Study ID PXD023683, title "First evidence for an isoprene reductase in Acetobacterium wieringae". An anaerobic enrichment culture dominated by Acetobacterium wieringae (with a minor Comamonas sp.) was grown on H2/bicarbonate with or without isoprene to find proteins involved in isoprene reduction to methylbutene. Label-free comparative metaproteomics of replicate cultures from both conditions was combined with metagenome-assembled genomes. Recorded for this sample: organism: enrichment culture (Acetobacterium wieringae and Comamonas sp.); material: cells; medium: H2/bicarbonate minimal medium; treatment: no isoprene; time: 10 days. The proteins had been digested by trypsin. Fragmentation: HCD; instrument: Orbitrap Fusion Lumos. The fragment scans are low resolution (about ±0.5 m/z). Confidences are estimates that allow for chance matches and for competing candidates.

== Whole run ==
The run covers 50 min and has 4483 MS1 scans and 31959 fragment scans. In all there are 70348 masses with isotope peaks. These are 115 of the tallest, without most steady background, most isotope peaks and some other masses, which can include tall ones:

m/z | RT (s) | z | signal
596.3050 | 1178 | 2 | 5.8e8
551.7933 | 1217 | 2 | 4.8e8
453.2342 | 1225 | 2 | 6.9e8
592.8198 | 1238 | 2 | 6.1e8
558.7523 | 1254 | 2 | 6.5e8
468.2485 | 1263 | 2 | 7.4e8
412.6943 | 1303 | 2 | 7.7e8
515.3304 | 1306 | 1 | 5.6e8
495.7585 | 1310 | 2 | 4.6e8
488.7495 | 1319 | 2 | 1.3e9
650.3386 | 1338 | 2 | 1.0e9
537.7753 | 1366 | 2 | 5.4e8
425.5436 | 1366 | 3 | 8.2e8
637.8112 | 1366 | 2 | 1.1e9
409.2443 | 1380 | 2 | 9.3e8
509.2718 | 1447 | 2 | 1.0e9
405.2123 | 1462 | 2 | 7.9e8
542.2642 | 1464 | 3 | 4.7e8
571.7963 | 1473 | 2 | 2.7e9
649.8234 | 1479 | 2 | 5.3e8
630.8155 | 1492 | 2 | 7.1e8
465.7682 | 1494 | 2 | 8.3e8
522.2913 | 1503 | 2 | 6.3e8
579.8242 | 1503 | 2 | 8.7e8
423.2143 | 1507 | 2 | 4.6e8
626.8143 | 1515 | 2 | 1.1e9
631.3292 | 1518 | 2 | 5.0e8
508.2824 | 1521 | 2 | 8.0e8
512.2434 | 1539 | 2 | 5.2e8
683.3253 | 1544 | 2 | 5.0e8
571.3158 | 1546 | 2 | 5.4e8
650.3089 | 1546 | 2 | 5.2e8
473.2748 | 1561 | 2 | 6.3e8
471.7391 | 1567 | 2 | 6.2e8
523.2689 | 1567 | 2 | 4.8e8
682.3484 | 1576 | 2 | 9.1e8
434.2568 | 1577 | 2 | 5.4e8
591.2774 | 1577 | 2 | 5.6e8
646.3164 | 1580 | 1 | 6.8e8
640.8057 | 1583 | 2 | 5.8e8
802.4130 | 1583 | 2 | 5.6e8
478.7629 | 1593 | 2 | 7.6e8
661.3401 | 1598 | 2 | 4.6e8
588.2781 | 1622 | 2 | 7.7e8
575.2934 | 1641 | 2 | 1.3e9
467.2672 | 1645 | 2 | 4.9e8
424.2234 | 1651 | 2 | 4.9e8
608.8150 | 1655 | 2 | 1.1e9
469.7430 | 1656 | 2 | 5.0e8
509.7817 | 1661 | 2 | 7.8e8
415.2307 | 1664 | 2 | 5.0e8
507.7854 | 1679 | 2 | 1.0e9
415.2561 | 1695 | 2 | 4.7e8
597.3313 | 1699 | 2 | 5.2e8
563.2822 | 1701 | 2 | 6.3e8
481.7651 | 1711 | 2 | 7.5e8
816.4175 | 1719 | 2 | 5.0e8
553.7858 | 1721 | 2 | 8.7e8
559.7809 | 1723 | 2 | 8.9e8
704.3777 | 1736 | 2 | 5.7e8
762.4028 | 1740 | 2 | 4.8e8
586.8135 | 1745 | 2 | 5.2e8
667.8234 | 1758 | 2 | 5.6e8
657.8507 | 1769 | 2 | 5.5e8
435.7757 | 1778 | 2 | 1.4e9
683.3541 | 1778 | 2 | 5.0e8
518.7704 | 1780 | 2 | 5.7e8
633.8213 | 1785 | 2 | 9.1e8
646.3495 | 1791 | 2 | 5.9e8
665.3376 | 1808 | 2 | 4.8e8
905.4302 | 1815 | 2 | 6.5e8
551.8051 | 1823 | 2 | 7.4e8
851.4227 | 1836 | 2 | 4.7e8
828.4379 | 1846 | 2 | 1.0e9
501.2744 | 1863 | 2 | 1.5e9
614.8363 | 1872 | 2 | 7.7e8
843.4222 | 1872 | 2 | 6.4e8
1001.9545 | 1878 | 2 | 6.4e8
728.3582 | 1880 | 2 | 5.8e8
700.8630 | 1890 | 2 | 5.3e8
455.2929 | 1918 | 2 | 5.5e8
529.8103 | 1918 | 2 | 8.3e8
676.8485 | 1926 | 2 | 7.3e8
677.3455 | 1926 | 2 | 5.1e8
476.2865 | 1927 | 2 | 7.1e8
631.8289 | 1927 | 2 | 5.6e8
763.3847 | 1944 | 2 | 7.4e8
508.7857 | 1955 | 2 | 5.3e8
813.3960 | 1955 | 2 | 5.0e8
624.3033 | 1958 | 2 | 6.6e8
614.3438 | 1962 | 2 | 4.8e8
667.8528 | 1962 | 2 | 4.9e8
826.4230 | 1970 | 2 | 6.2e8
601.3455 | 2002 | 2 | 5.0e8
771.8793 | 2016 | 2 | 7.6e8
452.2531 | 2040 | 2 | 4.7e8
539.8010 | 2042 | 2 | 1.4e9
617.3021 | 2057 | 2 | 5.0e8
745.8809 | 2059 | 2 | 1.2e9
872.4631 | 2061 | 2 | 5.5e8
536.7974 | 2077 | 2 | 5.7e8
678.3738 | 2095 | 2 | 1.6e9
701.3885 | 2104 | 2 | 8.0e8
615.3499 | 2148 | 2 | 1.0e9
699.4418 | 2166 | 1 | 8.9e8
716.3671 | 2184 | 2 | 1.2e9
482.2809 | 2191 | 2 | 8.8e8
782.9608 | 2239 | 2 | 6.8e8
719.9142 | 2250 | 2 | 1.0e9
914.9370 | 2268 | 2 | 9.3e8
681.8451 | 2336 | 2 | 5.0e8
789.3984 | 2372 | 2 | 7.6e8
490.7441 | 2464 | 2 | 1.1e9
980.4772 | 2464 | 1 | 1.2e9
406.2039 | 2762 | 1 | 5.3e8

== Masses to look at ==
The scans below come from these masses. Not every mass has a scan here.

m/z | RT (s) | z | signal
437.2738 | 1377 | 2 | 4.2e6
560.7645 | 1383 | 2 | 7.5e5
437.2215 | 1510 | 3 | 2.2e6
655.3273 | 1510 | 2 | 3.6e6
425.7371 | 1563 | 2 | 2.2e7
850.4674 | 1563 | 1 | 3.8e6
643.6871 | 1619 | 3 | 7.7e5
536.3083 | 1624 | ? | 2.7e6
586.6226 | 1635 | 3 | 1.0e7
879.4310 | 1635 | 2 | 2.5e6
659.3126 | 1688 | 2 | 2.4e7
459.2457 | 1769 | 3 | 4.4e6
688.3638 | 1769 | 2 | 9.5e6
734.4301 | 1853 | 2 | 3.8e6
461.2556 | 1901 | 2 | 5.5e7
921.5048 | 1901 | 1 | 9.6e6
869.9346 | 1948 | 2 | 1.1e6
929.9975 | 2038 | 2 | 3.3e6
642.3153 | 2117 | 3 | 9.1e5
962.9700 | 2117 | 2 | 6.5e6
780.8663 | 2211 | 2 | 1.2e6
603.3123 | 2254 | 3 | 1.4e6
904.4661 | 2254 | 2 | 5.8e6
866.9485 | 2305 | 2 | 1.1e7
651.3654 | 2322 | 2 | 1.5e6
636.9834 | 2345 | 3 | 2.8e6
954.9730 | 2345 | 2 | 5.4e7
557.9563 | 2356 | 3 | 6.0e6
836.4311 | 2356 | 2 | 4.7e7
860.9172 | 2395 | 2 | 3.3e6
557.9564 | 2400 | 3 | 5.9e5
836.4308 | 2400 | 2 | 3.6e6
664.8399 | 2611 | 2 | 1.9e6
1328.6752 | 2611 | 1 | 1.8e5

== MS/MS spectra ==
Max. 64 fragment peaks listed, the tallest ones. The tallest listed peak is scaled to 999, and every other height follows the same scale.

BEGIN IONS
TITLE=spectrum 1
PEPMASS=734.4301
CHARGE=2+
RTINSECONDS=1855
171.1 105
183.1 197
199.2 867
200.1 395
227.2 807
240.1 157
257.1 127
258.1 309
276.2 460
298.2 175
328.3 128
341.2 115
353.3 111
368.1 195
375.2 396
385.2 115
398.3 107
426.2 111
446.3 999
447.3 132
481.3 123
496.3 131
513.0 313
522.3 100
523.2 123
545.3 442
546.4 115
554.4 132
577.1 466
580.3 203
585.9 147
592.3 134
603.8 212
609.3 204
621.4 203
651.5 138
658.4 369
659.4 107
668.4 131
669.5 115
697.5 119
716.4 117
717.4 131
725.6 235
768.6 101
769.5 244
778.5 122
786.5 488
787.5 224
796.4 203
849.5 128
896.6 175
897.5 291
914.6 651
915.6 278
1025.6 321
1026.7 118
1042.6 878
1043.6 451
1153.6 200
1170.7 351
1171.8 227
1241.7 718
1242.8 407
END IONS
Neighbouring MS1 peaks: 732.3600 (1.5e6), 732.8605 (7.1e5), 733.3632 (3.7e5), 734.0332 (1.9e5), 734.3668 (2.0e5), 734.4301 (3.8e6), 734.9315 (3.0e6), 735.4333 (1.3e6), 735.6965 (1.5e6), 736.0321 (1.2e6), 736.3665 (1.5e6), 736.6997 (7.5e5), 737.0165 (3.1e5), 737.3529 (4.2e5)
Identified fragments: 446.3: y4; 1042.6: y9; 199.2: a2; 227.2: b2; 1241.7: y11; 914.6: y8; 786.5: y7; 276.2: y2; 1043.6: y9 13C; 545.3: y5; 1242.8: y11 13C; 375.2: y3; 658.4: y6; 1170.7: y10; 1025.6: y9-NH3; 258.1: y2-H2O; 897.5: y8-NH3; 915.6: y8 13C; 769.5: y7-NH3; 725.6: p-H2O++; 1171.8: y10 13C; 787.5: y7 13C; 621.4: y11++; 1153.6: y10-NH3; 298.2: b3; 585.9: y10++; 447.3: y4 13C; 554.4: b5; 1026.7: y9-NH3 13C; 546.4: y5 13C; 426.2: b4; 398.3: a4; 659.4: y6 13C
Proposed sequence: LLAQQQQLVAVEK (99%)

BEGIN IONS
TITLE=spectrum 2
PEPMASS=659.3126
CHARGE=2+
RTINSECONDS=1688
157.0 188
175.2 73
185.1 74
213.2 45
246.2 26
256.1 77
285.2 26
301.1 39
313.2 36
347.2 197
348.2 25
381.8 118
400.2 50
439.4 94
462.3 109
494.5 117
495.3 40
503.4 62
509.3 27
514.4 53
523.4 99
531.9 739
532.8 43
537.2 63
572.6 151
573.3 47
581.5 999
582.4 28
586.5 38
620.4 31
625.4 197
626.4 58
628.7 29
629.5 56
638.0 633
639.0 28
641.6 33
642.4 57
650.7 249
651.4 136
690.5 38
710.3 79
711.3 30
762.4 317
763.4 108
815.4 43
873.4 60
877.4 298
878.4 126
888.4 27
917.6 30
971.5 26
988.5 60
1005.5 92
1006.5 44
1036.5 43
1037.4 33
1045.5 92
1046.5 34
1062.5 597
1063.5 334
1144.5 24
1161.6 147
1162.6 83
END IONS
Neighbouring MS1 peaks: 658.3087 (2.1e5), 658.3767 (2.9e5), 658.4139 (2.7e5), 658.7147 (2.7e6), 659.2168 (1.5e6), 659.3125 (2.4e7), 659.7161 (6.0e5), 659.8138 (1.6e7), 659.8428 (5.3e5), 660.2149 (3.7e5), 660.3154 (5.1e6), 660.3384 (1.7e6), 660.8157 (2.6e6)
Identified fragments: 581.5: y10++; 531.9: y9++; 1062.5: y9; 1063.5: y9 13C; 762.4: y6; 877.4: y7; 625.4: y5; 347.2: y3; 157.0: b1; 1161.6: y10; 878.4: y7 13C; 381.8: y6++; 462.3: y4; 763.4: y6 13C; 439.4: y7++; 1005.5: y8; 1045.5: y9-NH3; 1162.6: y10 13C; 256.1: b2; 175.2: y1; 503.4: y8++; 988.5: y8-NH3; 626.4: y5 13C; 1006.5: y8 13C; 313.2: b3; 1046.5: y9-NH3 13C; 246.2: y2; 285.2: a3; 971.5: b8; 1144.5: y10-NH3
Proposed sequence: [Carbamyl]-IVGQDHYDTAR (85%)

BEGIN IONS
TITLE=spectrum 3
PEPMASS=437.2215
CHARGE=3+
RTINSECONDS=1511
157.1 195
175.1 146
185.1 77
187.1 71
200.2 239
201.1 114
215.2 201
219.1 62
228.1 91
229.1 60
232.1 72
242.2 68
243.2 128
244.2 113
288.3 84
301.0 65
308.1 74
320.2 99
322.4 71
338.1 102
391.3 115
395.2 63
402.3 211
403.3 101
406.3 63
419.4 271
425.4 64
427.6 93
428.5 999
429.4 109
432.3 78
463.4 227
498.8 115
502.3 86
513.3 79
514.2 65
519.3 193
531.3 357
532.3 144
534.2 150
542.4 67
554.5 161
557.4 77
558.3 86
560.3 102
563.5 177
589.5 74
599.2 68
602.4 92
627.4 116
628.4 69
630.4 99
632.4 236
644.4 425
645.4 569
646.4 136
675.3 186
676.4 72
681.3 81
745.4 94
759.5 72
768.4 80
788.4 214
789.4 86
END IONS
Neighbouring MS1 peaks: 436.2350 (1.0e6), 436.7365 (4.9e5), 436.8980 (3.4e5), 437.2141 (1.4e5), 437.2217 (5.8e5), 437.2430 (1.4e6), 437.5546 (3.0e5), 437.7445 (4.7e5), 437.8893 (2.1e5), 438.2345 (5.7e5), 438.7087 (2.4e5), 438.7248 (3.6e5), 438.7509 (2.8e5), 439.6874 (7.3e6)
Identified fragments: 463.4: y8++; 788.4: y7; 215.2: y2-NH3; 157.1: a2 or y1-H2O; 675.3: y6; 563.5: y10++; 175.1: y1; 498.8: y9++; 338.1: y6++; 560.3: y5; 789.4: y7 13C; 432.3: y4; 185.1: b2; 676.4: y6 13C; 232.1: y2; 542.4: y5-H2O
Proposed sequence: AIEAHLDQAEGR (99%)

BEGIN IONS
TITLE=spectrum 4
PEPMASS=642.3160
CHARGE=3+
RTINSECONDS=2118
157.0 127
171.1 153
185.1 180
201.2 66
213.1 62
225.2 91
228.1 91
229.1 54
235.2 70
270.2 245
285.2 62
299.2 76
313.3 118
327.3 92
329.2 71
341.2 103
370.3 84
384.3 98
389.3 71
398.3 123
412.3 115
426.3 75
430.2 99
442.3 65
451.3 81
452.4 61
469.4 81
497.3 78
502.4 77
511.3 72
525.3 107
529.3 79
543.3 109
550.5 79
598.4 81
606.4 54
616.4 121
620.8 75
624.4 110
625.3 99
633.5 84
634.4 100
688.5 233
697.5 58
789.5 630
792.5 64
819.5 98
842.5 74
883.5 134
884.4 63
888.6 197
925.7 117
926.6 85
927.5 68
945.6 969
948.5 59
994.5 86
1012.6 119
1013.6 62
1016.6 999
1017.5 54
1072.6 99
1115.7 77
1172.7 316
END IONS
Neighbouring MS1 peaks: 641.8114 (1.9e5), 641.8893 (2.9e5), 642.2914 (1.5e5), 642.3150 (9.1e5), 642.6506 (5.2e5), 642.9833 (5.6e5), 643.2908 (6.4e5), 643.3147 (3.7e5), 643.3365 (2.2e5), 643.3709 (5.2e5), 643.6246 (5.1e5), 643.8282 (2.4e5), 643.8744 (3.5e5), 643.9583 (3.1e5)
Identified fragments: 270.2: y2-H2O; 688.5: b13++; 185.1: b2; 883.5: y7; 157.0: a2 or y1-H2O; 1012.6: y8; 819.5: b15++; 994.5: y8-H2O; 451.3: y3; 550.5: y4; 442.3: y7++; 884.4: y7 13C; 1013.6: y8 13C; 697.5: y5
Proposed sequence: ALVETDGNIEDAM[Oxidation]VYLR (90%)

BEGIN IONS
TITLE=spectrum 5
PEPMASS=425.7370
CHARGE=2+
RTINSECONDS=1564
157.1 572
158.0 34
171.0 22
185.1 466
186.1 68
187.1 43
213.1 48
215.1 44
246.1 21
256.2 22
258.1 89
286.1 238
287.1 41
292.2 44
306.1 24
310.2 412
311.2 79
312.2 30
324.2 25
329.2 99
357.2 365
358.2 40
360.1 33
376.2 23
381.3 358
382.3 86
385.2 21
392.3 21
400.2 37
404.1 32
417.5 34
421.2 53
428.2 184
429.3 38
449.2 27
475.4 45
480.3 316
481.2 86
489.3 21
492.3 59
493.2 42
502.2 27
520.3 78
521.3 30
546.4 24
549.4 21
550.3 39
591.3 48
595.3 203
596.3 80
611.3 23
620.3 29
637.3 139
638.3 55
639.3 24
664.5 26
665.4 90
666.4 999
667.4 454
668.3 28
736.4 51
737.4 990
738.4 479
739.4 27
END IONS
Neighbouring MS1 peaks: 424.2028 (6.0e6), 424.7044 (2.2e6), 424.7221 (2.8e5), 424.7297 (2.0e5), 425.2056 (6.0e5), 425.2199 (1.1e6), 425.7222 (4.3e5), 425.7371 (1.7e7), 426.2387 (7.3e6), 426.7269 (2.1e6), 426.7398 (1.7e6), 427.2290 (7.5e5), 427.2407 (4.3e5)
Identified fragments: 666.4: y6; 737.4: y7; 157.1: a2; 738.4: y7 13C; 185.1: b2; 667.4: y6 13C; 310.2: y2; 381.3: y3; 480.3: y4; 595.3: y5; 481.2: y4 13C; 382.3: y3 13C; 596.3: y5 13C; 292.2: y2-H2O; 256.2: b3
Proposed sequence: LAADVAYK (99%)

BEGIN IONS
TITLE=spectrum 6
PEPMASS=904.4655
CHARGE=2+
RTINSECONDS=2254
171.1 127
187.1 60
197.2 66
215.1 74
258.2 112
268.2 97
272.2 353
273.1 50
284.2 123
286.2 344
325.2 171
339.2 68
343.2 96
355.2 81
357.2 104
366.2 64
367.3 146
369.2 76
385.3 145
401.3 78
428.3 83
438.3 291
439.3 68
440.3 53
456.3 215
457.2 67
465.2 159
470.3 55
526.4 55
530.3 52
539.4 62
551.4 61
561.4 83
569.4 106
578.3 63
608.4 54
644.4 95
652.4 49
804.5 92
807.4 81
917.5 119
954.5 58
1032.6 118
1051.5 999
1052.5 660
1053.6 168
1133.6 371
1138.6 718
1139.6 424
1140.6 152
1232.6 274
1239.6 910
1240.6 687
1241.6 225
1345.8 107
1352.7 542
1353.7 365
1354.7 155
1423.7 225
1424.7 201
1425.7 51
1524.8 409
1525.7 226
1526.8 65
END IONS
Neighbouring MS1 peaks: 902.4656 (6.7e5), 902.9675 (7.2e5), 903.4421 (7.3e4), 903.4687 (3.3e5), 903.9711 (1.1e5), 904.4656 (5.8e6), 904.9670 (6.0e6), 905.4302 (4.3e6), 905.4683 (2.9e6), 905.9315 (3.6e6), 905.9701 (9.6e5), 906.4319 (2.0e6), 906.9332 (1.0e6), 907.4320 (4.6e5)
Identified fragments: 1051.5: y8; 1239.6: y10; 1138.6: y9; 1240.6: y10 13C; 1052.5: y8 13C; 1352.7: y11; 1139.6: y9 13C; 1524.8: y13; 1353.7: y11 13C; 272.2: y2; 438.3: b5-H2O; 1525.7: y13 13C; 1423.7: y12; 456.3: b5; 1424.7: y12 13C; 367.3: b4-H2O; 385.3: b4; 171.1: b2; 284.2: b3; 569.4: b6; 357.2: a4; 644.4: y5; 428.3: a5; 807.4: y6; 401.3: y3; 457.2: b5 13C; 551.4: b6-H2O; 954.5: y7; 526.4: y8++; 530.3: y4; 652.4: b7-H2O
Proposed sequence: AVITALTSPFYNEEPR (99%)

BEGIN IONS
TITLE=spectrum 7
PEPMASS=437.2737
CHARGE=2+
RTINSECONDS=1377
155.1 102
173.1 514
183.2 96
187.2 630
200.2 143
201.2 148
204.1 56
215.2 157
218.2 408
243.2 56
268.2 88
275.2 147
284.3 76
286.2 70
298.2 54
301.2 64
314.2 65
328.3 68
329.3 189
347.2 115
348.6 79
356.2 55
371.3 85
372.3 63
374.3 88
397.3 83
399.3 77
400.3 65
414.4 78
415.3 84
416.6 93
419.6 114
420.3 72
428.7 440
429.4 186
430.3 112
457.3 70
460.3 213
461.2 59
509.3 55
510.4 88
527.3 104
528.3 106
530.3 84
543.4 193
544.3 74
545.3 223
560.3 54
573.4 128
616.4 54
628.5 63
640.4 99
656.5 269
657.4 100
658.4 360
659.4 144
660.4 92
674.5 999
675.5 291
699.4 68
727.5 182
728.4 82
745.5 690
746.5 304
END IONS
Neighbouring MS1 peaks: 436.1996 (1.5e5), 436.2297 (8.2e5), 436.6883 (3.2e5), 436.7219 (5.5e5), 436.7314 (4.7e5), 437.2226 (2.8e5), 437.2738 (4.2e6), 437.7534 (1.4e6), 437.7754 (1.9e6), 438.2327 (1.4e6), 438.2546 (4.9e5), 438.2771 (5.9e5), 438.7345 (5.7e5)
Identified fragments: 674.5: y6; 745.5: y7; 428.7: p-H2O++; 218.2: y2; 746.5: y7 13C; 675.5: y6 13C; 656.5: b6; 460.3: y4; 727.5: b7; 201.2: y2-NH3; 200.2: b2; 573.4: y5; 347.2: y3; 527.3: b5; 183.2: b2-NH3; 510.4: b5-NH3; 397.3: b4-NH3; 414.4: b4; 284.3: b3-NH3; 699.4: a7; 301.2: b3; 628.5: a6; 461.2: y4 13C; 509.3: b5-H2O
Proposed sequence: KATIIEAK (99%)

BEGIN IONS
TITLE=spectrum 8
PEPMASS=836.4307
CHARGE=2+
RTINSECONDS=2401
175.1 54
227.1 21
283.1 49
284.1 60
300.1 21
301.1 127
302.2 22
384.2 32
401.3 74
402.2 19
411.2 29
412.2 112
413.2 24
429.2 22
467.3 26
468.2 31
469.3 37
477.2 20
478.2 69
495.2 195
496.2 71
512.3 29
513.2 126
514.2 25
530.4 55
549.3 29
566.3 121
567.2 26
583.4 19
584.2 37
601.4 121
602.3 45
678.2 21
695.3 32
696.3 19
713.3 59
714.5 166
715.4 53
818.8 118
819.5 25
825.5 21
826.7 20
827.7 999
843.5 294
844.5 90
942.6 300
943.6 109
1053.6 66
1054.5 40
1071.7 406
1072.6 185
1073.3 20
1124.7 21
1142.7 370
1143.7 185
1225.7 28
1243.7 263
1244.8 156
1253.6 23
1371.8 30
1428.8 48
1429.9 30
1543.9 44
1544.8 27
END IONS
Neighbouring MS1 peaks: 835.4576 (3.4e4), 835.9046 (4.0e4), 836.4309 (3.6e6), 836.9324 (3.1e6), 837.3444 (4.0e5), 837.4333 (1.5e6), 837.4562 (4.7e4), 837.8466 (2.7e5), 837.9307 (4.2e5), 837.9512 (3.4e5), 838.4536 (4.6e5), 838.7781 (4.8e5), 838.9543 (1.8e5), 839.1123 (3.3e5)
Identified fragments: 827.7: p-H2O++; 1071.7: b9; 1142.7: b10; 843.5: y7; 1072.6: b9 13C; 1143.7: b10 13C; 714.5: y6; 601.4: y5; 844.5: y7 13C; 401.3: y3; 530.4: y4; 175.1: y1; 602.3: b5; 584.2: b5-H2O; 512.3: y4-H2O; 1253.6: b11-H2O; 825.5: y7-H2O; 1124.7: b10-H2O; 402.2: y3 13C; 583.4: y5-H2O
Proposed sequence: LEDDERAELAEILR (99%)

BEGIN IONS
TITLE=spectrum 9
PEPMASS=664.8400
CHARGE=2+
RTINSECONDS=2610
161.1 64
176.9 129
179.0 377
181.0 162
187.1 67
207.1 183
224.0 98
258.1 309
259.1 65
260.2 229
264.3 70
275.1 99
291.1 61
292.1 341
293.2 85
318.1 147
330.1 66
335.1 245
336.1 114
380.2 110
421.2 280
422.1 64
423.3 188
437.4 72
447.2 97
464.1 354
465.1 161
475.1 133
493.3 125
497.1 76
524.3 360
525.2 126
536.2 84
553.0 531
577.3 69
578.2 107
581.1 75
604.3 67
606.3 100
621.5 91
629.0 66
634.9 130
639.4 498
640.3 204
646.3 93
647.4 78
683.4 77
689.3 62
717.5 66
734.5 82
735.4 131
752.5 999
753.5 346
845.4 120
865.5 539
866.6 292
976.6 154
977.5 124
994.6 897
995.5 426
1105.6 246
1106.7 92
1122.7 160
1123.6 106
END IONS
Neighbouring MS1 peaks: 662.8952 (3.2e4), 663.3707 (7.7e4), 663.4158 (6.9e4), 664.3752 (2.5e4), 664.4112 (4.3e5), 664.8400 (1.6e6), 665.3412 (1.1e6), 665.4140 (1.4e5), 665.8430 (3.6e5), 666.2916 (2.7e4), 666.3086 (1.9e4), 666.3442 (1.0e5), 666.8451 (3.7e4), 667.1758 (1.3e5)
Identified fragments: 752.5: y6; 994.6: y8; 865.5: y7; 553.0: y9-H2O++; 639.4: y5; 995.5: y8 13C; 179.0: a1; 524.3: y4; 464.1: b3; 753.5: y6 13C; 866.6: y7 13C; 1105.6: y9-NH3; 335.1: b2; 260.2: y2; 640.3: y5 13C; 423.3: y3; 207.1: b1; 1122.7: y9; 976.6: y8-H2O; 318.1: b2-NH3; 735.4: y6-NH3; 525.2: y4 13C; 1123.6: y9 13C; 447.2: b3-NH3; 1106.7: y9-NH3 13C; 577.3: b4
Proposed sequence: [Carbamyl]-YQEILDTYIK (85%)

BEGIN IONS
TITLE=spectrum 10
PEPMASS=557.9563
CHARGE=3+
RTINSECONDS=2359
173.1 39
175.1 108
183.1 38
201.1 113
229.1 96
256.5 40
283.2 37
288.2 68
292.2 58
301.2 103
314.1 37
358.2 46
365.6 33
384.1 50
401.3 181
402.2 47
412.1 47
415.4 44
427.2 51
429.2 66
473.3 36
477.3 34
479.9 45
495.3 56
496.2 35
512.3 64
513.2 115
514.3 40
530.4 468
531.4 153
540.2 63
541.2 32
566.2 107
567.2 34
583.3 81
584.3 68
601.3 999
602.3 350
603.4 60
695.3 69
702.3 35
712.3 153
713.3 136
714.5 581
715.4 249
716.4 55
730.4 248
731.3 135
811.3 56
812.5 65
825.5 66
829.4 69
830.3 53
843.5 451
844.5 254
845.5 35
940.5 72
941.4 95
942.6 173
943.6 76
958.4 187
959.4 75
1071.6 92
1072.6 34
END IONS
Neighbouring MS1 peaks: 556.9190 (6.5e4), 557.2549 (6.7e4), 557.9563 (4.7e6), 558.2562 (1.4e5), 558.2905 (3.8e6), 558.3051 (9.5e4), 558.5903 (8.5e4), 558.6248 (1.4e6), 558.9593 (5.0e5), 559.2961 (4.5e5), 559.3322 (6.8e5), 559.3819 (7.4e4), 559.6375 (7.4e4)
Same neutral mass as scan 8, in a different charge state. Recurring here: scan 8's b9, y1, y3, y4, y5, y6 and y7.
Identified fragments: 601.3: y5; 714.5: y6; 530.4: y4; 843.5: y7; 844.5: y7 13C; 730.4: a6; 958.4: b8; 401.3: y3; 531.4: y4 13C; 513.2: y4-NH3; 201.1: y3++; 175.1: y1; 301.2: y5++; 941.4: b8-NH3; 1071.6: b9; 583.3: y5-H2O; 959.4: b8 13C; 829.4: b7; 288.2: y2; 825.5: y7-H2O; 811.3: b7-H2O; 402.2: y3 13C; 358.2: b3; 479.9: b8++; 415.4: b7++; 514.3: y4-NH3 13C; 473.3: b4; 1072.6: b9 13C
Proposed sequence: LEDDERAELAEILR (98%)

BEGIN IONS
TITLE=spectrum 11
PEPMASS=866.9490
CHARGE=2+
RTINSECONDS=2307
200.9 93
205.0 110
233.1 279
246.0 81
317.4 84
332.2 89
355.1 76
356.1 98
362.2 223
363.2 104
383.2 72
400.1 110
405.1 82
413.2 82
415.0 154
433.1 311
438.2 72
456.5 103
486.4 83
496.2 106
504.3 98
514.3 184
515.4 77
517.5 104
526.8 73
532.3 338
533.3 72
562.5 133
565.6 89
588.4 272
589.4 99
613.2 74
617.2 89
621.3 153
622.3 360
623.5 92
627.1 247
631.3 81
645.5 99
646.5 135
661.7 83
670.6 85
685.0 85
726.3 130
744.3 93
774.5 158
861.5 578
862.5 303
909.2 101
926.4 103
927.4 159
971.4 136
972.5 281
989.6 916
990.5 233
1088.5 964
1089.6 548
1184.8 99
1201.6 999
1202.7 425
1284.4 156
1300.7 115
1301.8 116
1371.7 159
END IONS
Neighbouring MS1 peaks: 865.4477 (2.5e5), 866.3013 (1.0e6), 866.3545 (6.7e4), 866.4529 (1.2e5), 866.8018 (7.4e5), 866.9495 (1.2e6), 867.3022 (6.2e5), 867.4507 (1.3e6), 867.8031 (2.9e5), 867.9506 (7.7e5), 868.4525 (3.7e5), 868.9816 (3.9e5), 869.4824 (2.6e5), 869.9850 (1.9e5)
Identified fragments: 1201.6: y12; 1088.5: y11; 989.6: y10; 861.5: y9; 1089.6: y11 13C; 1202.7: y12 13C; 532.3: b5; 433.1: b4; 862.5: y9 13C; 972.5: y10-NH3; 233.1: b2; 588.4: y6; 990.5: y10 13C; 362.2: b3; 514.3: b5-H2O; 1371.7: y14; 774.5: y8; 415.0: b4-H2O; 971.4: y10-H2O; 726.3: b7-H2O; 1300.7: y13; 205.0: a2; 517.5: y5; 645.5: b6; 589.4: y6 13C; 504.3: a5; 744.3: b7; 317.4: y3; 405.1: a4; 246.0: y2; 515.4: b5-H2O 13C; 533.3: b5 13C
Proposed sequence: TMEAVLVQSADAISAAR (99%)

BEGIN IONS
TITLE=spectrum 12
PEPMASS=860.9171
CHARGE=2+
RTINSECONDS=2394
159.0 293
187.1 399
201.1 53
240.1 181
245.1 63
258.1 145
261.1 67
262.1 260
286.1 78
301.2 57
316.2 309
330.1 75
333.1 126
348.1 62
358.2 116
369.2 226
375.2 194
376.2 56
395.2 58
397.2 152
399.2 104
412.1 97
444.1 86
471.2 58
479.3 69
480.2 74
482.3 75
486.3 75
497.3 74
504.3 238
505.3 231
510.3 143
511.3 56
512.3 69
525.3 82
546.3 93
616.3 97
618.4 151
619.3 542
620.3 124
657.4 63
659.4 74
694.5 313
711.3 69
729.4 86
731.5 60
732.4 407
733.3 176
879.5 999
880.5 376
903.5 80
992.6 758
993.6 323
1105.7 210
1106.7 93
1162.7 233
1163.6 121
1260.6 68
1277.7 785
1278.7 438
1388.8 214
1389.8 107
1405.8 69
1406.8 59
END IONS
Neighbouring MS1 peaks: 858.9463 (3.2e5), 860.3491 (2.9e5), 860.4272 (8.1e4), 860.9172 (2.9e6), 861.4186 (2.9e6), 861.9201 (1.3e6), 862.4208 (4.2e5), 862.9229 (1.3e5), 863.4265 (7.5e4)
Identified fragments: 879.5: y7; 1277.7: y11; 992.6: y8; 619.3: y5; 1278.7: y11 13C; 732.4: y6; 187.1: b2; 880.5: y7 13C; 993.6: y8 13C; 694.5: y12-H2O++; 316.2: b3; 159.0: a2; 262.1: y2; 504.3: y4; 1162.7: y10; 1388.8: y12-NH3; 1105.7: y9; 375.2: y3; 733.3: y6 13C; 620.3: y5 13C; 1163.6: y10 13C; 358.2: y3-NH3; 1389.8: y12-NH3 13C; 616.3: b6; 1106.7: y9 13C; 444.1: b4; 729.4: b7; 486.3: y4-H2O; 711.3: b7-H2O; 1405.8: y12; 1260.6: y11-NH3; 245.1: y2-NH3; 1406.8: y12 13C; 376.2: y3 13C
Proposed sequence: DAEQN[Deamidated]GIIFIDEIDK (95%)

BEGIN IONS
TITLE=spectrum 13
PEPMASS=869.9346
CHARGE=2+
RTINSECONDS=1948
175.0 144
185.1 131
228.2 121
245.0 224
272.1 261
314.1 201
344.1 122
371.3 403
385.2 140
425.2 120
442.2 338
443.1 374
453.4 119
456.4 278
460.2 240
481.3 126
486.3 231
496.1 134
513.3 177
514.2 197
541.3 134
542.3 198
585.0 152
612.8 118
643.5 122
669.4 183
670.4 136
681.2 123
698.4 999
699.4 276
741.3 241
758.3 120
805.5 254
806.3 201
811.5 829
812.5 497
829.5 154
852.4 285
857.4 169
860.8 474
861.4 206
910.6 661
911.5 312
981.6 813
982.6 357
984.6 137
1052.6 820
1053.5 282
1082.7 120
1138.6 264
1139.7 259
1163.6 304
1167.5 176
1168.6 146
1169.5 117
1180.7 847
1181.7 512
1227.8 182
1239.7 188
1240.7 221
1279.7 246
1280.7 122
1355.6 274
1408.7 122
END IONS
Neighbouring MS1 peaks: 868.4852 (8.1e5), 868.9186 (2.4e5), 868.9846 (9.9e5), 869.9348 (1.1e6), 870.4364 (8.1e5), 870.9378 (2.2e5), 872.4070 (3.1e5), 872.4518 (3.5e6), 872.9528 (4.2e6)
Identified fragments: 698.4: y6; 1180.7: y11; 811.5: y7; 1052.6: y10; 981.6: y9; 910.6: y8; 1181.7: y11 13C; 812.5: y7 13C; 860.8: p-H2O++; 371.3: y3; 443.1: b4-NH3; 982.6: y9 13C; 442.2: b4-H2O; 911.5: y8 13C; 1163.6: y11-NH3; 1053.5: y10 13C; 699.4: y6 13C; 1138.6: b11; 272.1: y2; 1279.7: y12; 741.3: b7-NH3; 460.2: b4; 486.3: y4; 314.1: b3-NH3; 542.3: b5-NH3; 669.4: b6-H2O; 829.5: b8; 175.0: y1; 541.3: b5-H2O; 1408.7: y13; 1280.7: y12 13C; 758.3: b7
Proposed sequence: QSDEVQAAVLPDDVPR (99%)

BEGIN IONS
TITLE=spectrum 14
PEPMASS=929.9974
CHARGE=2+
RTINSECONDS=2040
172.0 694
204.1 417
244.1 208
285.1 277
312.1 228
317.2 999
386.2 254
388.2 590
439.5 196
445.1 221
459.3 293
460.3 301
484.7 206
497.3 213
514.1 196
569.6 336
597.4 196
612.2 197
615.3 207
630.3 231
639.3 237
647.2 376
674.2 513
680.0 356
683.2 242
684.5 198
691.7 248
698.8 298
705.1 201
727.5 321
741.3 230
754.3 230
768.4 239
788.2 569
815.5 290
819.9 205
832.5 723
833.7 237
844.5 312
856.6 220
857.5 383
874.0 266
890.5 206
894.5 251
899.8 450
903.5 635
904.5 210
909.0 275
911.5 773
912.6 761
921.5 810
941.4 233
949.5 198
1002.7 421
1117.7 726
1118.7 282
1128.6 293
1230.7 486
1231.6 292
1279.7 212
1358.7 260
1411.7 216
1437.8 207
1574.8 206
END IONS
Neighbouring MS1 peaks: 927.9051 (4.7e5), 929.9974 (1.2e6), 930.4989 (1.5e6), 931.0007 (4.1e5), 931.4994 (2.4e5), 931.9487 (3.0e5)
Identified fragments: 317.2: y3; 921.5: p-H2O++; 911.5: b8-NH3; 1117.7: y12; 832.5: y9; 172.0: b1; 388.2: y4; 788.2: y16++; 1230.7: y13; 1002.7: y11; 204.1: y2; 857.5: b7; 680.0: y14++; 844.5: y17++; 459.3: y5; 1231.6: y13 13C; 1118.7: y12 13C; 285.1: b2; 1358.7: y14; 386.2: b3; 833.7: y9 13C; 1574.8: y16; 612.2: b5-NH3
Proposed sequence: [Carbamyl]-QITDKLDAVGNTTAAIGK (85%)

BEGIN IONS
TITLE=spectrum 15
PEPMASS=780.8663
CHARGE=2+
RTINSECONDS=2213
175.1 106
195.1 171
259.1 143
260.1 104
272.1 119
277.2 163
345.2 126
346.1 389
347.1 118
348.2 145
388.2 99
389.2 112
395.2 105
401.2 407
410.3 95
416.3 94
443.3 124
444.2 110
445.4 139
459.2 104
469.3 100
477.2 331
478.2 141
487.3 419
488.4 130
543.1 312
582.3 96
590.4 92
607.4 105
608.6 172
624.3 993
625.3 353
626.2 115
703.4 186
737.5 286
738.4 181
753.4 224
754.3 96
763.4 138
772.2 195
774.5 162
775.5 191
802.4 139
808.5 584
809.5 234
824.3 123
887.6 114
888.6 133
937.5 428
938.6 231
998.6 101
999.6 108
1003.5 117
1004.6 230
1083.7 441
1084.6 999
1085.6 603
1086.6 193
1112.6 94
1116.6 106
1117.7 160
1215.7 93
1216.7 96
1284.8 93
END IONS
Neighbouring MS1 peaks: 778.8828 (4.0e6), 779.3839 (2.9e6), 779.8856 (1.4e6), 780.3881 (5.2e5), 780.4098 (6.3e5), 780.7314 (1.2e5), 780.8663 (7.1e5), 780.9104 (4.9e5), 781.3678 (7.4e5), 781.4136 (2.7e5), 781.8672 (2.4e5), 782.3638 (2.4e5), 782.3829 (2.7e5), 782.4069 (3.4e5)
Identified fragments: 1084.6: y10; 624.3: y6 or b5; 1085.6: y10 13C; 808.5: y8; 937.5: y9; 487.3: y5; 346.1: b3; 477.2: b4; 543.1: y10++; 737.5: y7; 809.5: y8 13C; 938.6: y9 13C; 753.4: b6; 772.2: p-H2O++; 608.6: y11++; 478.2: b4 13C; 488.4: y5 13C; 824.3: b7; 175.1: y1; 607.4: y6-NH3 or b5-NH3; 459.2: b4-H2O; 469.3: y5-H2O or y9++; 754.3: b6 13C; 1215.7: y11
Proposed sequence: [Gln->pyro-Glu]-QYAMFEAIHGSAPR (99%)

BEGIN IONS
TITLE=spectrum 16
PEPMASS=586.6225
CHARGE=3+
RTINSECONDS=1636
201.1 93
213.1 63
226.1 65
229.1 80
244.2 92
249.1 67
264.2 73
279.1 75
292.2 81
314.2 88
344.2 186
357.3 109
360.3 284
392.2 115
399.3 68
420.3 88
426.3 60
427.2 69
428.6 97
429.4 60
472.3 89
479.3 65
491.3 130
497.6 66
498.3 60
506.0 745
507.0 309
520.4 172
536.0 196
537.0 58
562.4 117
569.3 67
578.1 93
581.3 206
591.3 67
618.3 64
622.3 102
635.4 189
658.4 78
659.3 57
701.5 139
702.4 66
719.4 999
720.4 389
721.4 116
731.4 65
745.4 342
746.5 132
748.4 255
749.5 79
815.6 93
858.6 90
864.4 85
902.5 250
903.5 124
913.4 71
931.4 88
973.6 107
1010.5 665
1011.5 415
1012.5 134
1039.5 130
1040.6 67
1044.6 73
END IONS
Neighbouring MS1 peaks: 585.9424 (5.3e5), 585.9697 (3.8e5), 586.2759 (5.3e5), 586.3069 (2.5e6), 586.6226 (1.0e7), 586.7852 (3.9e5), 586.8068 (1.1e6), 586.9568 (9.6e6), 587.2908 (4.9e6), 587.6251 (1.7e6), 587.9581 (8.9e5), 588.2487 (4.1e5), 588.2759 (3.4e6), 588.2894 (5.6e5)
Identified fragments: 719.4: y7; 506.0: y10++; 1010.5: y10; 1011.5: y10 13C; 720.4: y7 13C; 360.3: y7++; 748.4: b6; 902.5: b8; 635.4: b5; 520.4: b9++; 701.5: y13++; 1039.5: b9; 491.3: y5; 903.5: b8 13C; 562.4: y11++; 357.3: b3; 622.3: y6; 428.6: y8++; 815.6: y15++; 244.2: b2; 472.3: b4; 420.3: y4; 749.5: b6 13C; 913.4: y9; 1040.6: b9 13C; 569.3: b10++; 731.4: b6-NH3; 226.1: b2-H2O; 618.3: b5-NH3
Proposed sequence: KDIDYIPGHPMAGSEK (99%)

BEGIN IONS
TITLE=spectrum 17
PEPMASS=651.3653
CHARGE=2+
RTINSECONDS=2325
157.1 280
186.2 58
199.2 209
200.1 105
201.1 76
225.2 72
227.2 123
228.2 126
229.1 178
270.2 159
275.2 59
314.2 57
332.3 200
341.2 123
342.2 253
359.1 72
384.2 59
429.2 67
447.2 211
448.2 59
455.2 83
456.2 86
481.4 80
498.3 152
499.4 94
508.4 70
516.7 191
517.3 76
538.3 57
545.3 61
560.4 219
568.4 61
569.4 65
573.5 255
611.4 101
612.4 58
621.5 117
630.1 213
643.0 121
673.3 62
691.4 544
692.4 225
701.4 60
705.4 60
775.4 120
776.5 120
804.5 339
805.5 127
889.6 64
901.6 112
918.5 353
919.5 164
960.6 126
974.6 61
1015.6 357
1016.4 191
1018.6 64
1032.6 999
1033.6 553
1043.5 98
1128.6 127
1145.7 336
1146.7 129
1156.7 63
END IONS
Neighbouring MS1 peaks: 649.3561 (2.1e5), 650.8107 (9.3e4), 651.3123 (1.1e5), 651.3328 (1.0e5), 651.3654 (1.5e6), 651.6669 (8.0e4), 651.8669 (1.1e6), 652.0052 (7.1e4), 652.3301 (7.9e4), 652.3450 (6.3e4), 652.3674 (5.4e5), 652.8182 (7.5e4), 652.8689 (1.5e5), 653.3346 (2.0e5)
Identified fragments: 1032.6: y9; 1033.6: y9 13C; 691.4: y6; 1015.6: y9-NH3; 918.5: y8; 804.5: y7; 1145.7: y10; 157.1: b1; 573.5: y10++; 692.4: y6 13C; 560.4: y5; 447.2: y4; 332.3: y3; 1016.4: y9-NH3 13C; 919.5: y8 13C; 270.2: b2; 498.3: b4; 1146.7: y10 13C; 805.5: y7 13C; 1128.6: y10-NH3; 901.6: y8-NH3; 611.4: b5; 481.4: b4-NH3; 429.2: y4-H2O; 673.3: y6-H2O; 448.2: y4 13C; 275.2: y2; 384.2: b3; 314.2: y3-H2O
Proposed sequence: [Carbamyl]-LINNIMLDGKK (90%)

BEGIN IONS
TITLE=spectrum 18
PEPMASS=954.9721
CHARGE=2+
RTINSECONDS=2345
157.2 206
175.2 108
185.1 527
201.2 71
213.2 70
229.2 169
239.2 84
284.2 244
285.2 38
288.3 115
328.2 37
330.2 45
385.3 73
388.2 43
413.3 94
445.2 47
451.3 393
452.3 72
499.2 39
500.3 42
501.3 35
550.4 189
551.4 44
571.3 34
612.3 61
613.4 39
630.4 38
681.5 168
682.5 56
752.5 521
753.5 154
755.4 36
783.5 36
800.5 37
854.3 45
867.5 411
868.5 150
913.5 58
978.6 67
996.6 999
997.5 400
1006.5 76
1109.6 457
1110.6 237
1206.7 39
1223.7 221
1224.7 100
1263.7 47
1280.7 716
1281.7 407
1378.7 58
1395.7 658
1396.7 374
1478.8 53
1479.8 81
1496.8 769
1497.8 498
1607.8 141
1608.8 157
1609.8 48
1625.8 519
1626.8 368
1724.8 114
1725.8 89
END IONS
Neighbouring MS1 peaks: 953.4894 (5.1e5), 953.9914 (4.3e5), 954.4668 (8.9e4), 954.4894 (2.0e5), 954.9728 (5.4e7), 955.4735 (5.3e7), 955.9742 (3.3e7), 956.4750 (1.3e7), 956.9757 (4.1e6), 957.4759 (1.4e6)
Relative to scan 4, the neutral mass is about 16.00 Da lighter. Recurring here: that scan's b2, y3 and y4. Shifted by that mass: scan 4's y5 to 681.5, y7 to 867.5, y8 to 996.6.
Identified fragments: 996.6: y8; 1496.8: y13; 1280.7: y11; 1395.7: y12; 185.1: b2; 752.5: y6; 1625.8: y14; 1497.8: y13 13C; 1109.6: y9; 867.5: y7; 1281.7: y11 13C; 997.5: y8 13C; 451.3: y3; 1396.7: y12 13C; 1626.8: y14 13C; 284.2: b3; 1110.6: y9 13C; 1223.7: y10; 157.2: a2 or y1-H2O; 550.4: y4; 681.5: y5; 1608.8: y14-NH3; 753.5: y6 13C; 868.5: y7 13C; 1607.8: y14-H2O; 288.3: y2; 1724.8: y15; 175.2: y1; 1224.7: y10 13C; 413.3: b4; 1725.8: y15 13C; 1479.8: y13-NH3; 385.3: a4; 452.3: y3 13C; 978.6: y8-H2O; 1378.7: y12-NH3; 913.5: b9; 682.5: y5 13C; 1478.8: y13-H2O; 1609.8: y14-NH3 13C; 1263.7: y11-NH3; 551.4: y4 13C; 1206.7: y10-NH3; 800.5: b8; 783.5: b8-NH3
Proposed sequence: ALVETDGNIEDAMVYLR (99%)

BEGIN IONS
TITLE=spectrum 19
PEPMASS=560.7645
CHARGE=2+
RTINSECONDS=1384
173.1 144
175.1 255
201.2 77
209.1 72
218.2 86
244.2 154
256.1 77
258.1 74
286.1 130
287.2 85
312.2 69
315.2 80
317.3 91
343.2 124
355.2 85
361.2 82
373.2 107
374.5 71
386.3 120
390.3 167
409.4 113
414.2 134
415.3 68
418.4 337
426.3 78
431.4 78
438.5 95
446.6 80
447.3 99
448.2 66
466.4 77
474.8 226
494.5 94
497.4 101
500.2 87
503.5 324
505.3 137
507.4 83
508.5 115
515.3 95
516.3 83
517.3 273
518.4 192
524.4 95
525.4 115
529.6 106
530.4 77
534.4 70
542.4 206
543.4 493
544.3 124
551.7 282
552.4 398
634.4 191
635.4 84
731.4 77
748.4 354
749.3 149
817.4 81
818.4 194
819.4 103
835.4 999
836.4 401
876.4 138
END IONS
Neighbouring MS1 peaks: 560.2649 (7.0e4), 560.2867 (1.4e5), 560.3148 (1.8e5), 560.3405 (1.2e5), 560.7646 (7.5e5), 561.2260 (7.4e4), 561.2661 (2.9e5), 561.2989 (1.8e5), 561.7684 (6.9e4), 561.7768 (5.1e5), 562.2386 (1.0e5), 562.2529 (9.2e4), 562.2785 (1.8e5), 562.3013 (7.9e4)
Identified fragments: 835.4: y7; 836.4: y7 13C; 748.4: y6; 418.4: y7++; 503.5: y9++; 551.7: p-H2O++; 175.1: y1; 474.8: y8++; 818.4: b8 or y7-NH3; 634.4: y5; 390.3: y3; 749.3: y6 13C; 173.1: b2; 505.3: y4; 286.1: b3; 373.2: b4; 355.2: b4-H2O; 635.4: y5 13C; 817.4: y7-H2O; 258.1: a3
Proposed sequence: DGLSNEDSKR (99%)

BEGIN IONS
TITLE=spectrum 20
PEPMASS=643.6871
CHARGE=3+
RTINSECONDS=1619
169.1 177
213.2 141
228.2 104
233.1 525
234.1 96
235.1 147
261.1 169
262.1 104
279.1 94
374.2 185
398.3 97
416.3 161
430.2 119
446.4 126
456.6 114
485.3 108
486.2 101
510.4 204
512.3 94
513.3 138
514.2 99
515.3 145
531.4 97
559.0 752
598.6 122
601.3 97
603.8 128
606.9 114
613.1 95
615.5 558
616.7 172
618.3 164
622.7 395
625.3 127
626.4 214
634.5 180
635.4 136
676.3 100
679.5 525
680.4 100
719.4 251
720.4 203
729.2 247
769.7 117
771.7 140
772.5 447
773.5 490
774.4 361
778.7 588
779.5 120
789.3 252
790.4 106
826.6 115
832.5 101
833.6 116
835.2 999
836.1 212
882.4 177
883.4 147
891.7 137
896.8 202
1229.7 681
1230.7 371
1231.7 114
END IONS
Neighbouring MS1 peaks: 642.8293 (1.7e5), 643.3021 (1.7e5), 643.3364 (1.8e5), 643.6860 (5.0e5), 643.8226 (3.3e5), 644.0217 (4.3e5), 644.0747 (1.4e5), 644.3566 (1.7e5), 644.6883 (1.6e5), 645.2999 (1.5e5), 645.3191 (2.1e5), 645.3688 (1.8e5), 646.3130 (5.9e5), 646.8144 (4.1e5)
Identified fragments: 835.2: y14++; 1229.7: y10; 778.7: y13++; 615.5: y10++; 233.1: a2; 679.5: y11++; 1230.7: y10 13C; 789.3: y6; 729.2: y12++; 626.4: b11-H2O++; 374.2: b3; 261.1: b2; 416.3: y3; 891.7: y15++; 456.6: b8++; 790.4: y6 13C; 398.3: y3-H2O; 531.4: y4
Proposed sequence: M[Oxidation]IIVVKPNTKEEDIQR (99%)

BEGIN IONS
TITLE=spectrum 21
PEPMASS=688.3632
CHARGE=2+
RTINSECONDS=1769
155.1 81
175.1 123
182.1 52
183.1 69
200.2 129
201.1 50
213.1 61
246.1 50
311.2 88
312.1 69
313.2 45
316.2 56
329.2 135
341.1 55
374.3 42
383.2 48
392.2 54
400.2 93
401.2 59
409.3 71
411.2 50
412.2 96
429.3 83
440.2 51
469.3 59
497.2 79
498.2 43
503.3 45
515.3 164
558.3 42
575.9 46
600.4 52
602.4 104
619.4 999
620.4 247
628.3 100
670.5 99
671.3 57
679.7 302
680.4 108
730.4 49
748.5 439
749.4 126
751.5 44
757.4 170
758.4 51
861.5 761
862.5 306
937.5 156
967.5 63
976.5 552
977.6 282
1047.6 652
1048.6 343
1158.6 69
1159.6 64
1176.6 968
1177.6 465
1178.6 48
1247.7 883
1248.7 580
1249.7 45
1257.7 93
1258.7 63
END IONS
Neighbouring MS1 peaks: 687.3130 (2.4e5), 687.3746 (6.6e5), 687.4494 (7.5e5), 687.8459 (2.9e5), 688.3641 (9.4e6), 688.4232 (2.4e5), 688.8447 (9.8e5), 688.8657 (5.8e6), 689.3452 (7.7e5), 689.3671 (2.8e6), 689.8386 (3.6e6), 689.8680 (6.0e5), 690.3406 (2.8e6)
Identified fragments: 619.4: y5; 1176.6: y10; 1247.7: y11; 861.5: y7; 1047.6: y9; 1248.7: y11 13C; 976.5: y8; 1177.6: y10 13C; 748.5: y6; 1048.6: y9 13C; 862.5: y7 13C; 679.7: p-H2O++; 977.6: y8 13C; 620.4: y5 13C; 757.4: b7; 515.3: b5; 329.2: b3; 200.2: b2; 749.4: y6 13C; 175.1: y1; 602.4: y5-NH3; 628.3: b6; 400.2: b4; 311.2: b3-H2O; 497.2: b5-H2O; 409.3: y3; 183.1: b2-NH3; 1158.6: y10-H2O; 967.5: b9; 392.2: y3-NH3; 182.1: b2-H2O; 600.4: a6; 758.4: b7 13C; 246.1: y2; 730.4: y6-H2O; 383.2: b4-NH3
Proposed sequence: KAEADLEPLYAR (99%)

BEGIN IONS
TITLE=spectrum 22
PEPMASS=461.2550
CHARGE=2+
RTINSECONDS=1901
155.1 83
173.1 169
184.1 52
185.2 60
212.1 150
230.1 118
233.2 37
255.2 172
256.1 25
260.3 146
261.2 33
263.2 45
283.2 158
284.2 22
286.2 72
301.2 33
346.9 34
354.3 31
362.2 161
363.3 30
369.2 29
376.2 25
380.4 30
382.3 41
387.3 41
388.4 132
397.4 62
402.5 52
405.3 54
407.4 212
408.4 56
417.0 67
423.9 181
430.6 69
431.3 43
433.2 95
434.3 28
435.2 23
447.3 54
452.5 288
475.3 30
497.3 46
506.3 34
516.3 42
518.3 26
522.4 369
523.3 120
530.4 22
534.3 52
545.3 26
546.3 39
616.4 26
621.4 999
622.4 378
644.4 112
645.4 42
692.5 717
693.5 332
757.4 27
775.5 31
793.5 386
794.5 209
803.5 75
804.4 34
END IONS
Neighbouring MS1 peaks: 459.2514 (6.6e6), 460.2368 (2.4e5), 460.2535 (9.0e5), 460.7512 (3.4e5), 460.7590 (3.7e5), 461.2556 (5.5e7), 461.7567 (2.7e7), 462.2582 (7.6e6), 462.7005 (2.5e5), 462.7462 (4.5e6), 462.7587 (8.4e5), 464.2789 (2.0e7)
Identified fragments: 621.4: y5; 692.5: y6; 793.5: y7; 622.4: y5 13C; 522.4: y4; 693.5: y6 13C; 452.5: p-H2O++; 407.4: y3; 794.5: y7 13C; 423.9: y8-H2O++; 283.2: b4-H2O; 212.1: b3-H2O; 260.3: y2; 388.4: y7-H2O++; 523.3: y4 13C; 230.1: b3; 644.4: b7-H2O; 408.4: y3 13C; 497.3: b6-H2O; 645.4: b7-H2O 13C; 382.3: b5-H2O; 301.2: b4; 757.4: b8-H2O
Proposed sequence: GATAVDFIK (99%)

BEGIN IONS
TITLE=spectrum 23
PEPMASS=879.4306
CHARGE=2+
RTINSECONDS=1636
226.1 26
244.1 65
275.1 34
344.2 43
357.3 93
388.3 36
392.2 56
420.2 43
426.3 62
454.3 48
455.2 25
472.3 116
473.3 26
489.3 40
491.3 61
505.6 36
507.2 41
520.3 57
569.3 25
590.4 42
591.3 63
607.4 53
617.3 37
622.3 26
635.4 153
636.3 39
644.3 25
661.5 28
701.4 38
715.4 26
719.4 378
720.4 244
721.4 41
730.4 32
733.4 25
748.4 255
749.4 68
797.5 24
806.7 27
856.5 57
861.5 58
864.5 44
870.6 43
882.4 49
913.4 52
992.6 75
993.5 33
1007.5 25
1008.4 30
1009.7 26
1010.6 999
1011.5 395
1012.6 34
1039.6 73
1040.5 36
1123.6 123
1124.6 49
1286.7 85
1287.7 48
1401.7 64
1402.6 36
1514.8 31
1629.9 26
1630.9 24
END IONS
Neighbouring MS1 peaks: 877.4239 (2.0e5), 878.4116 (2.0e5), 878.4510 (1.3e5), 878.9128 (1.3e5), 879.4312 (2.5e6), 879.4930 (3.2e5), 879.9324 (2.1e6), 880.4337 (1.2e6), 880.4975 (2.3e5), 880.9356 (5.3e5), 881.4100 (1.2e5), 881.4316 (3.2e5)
The same neutral mass as scan 16, at another charge and at about the same time. The peaks in common include scan 16's b6, b9, y4, y5, y6, y7, y9 and y10.
Identified fragments: 1010.6: y10; 1011.5: y10 13C; 719.4: y7; 748.4: b6; 635.4: b5; 1123.6: y11; 472.3: b4; 357.3: b3; 1286.7: y12; 992.6: y10-H2O; 1039.6: b9; 749.4: b6 13C; 244.1: b2; 1401.7: y13; 491.3: y5; 856.5: y8; 607.4: a5; 913.4: y9; 1124.6: y11 13C; 454.3: b4-H2O; 1287.7: y12 13C; 870.6: p-H2O++; 420.2: y4; 636.3: b5 13C; 617.3: b5-H2O; 1402.6: y13 13C; 1040.5: b9 13C; 730.4: b6-H2O; 1514.8: y14; 1629.9: y15; 226.1: b2-H2O; 622.3: y6; 1630.9: y15 13C
Proposed sequence: KDIDYIPGHPMAGSEK (99%)

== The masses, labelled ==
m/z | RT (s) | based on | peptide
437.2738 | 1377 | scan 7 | KATIIEAK
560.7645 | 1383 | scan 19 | DGLSNEDSKR
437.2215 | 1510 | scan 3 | AIEAHLDQAEGR
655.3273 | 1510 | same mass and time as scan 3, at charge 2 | AIEAHLDQAEGR
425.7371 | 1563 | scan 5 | LAADVAYK
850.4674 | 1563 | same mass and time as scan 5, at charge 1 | LAADVAYK
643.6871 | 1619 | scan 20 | M[Oxidation]IIVVKPNTKEEDIQR
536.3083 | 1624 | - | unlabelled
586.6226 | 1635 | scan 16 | KDIDYIPGHPMAGSEK
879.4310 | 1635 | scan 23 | KDIDYIPGHPMAGSEK
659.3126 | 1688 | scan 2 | [Carbamyl]-IVGQDHYDTAR
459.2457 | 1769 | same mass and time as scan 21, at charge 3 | KAEADLEPLYAR
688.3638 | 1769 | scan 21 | KAEADLEPLYAR
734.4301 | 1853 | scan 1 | LLAQQQQLVAVEK
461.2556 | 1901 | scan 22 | GATAVDFIK
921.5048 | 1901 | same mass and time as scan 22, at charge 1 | GATAVDFIK
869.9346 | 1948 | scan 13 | QSDEVQAAVLPDDVPR
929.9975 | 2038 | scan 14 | [Carbamyl]-QITDKLDAVGNTTAAIGK
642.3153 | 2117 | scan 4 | ALVETDGNIEDAM[Oxidation]VYLR
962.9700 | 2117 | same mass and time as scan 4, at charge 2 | ALVETDGNIEDAM[Oxidation]VYLR
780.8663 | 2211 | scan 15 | [Gln->pyro-Glu]-QYAMFEAIHGSAPR
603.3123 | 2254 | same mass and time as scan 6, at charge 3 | AVITALTSPFYNEEPR
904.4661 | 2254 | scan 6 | AVITALTSPFYNEEPR
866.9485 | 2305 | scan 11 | TMEAVLVQSADAISAAR
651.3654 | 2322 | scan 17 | [Carbamyl]-LINNIMLDGKK
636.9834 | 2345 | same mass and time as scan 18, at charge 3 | ALVETDGNIEDAMVYLR
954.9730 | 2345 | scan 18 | ALVETDGNIEDAMVYLR
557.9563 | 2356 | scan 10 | LEDDERAELAEILR
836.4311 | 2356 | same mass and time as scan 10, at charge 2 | LEDDERAELAEILR
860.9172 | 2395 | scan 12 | DAEQN[Deamidated]GIIFIDEIDK
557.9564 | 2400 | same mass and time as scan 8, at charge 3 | LEDDERAELAEILR
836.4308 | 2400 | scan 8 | LEDDERAELAEILR
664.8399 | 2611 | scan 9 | [Carbamyl]-YQEILDTYIK
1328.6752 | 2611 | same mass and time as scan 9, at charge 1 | [Carbamyl]-YQEILDTYIK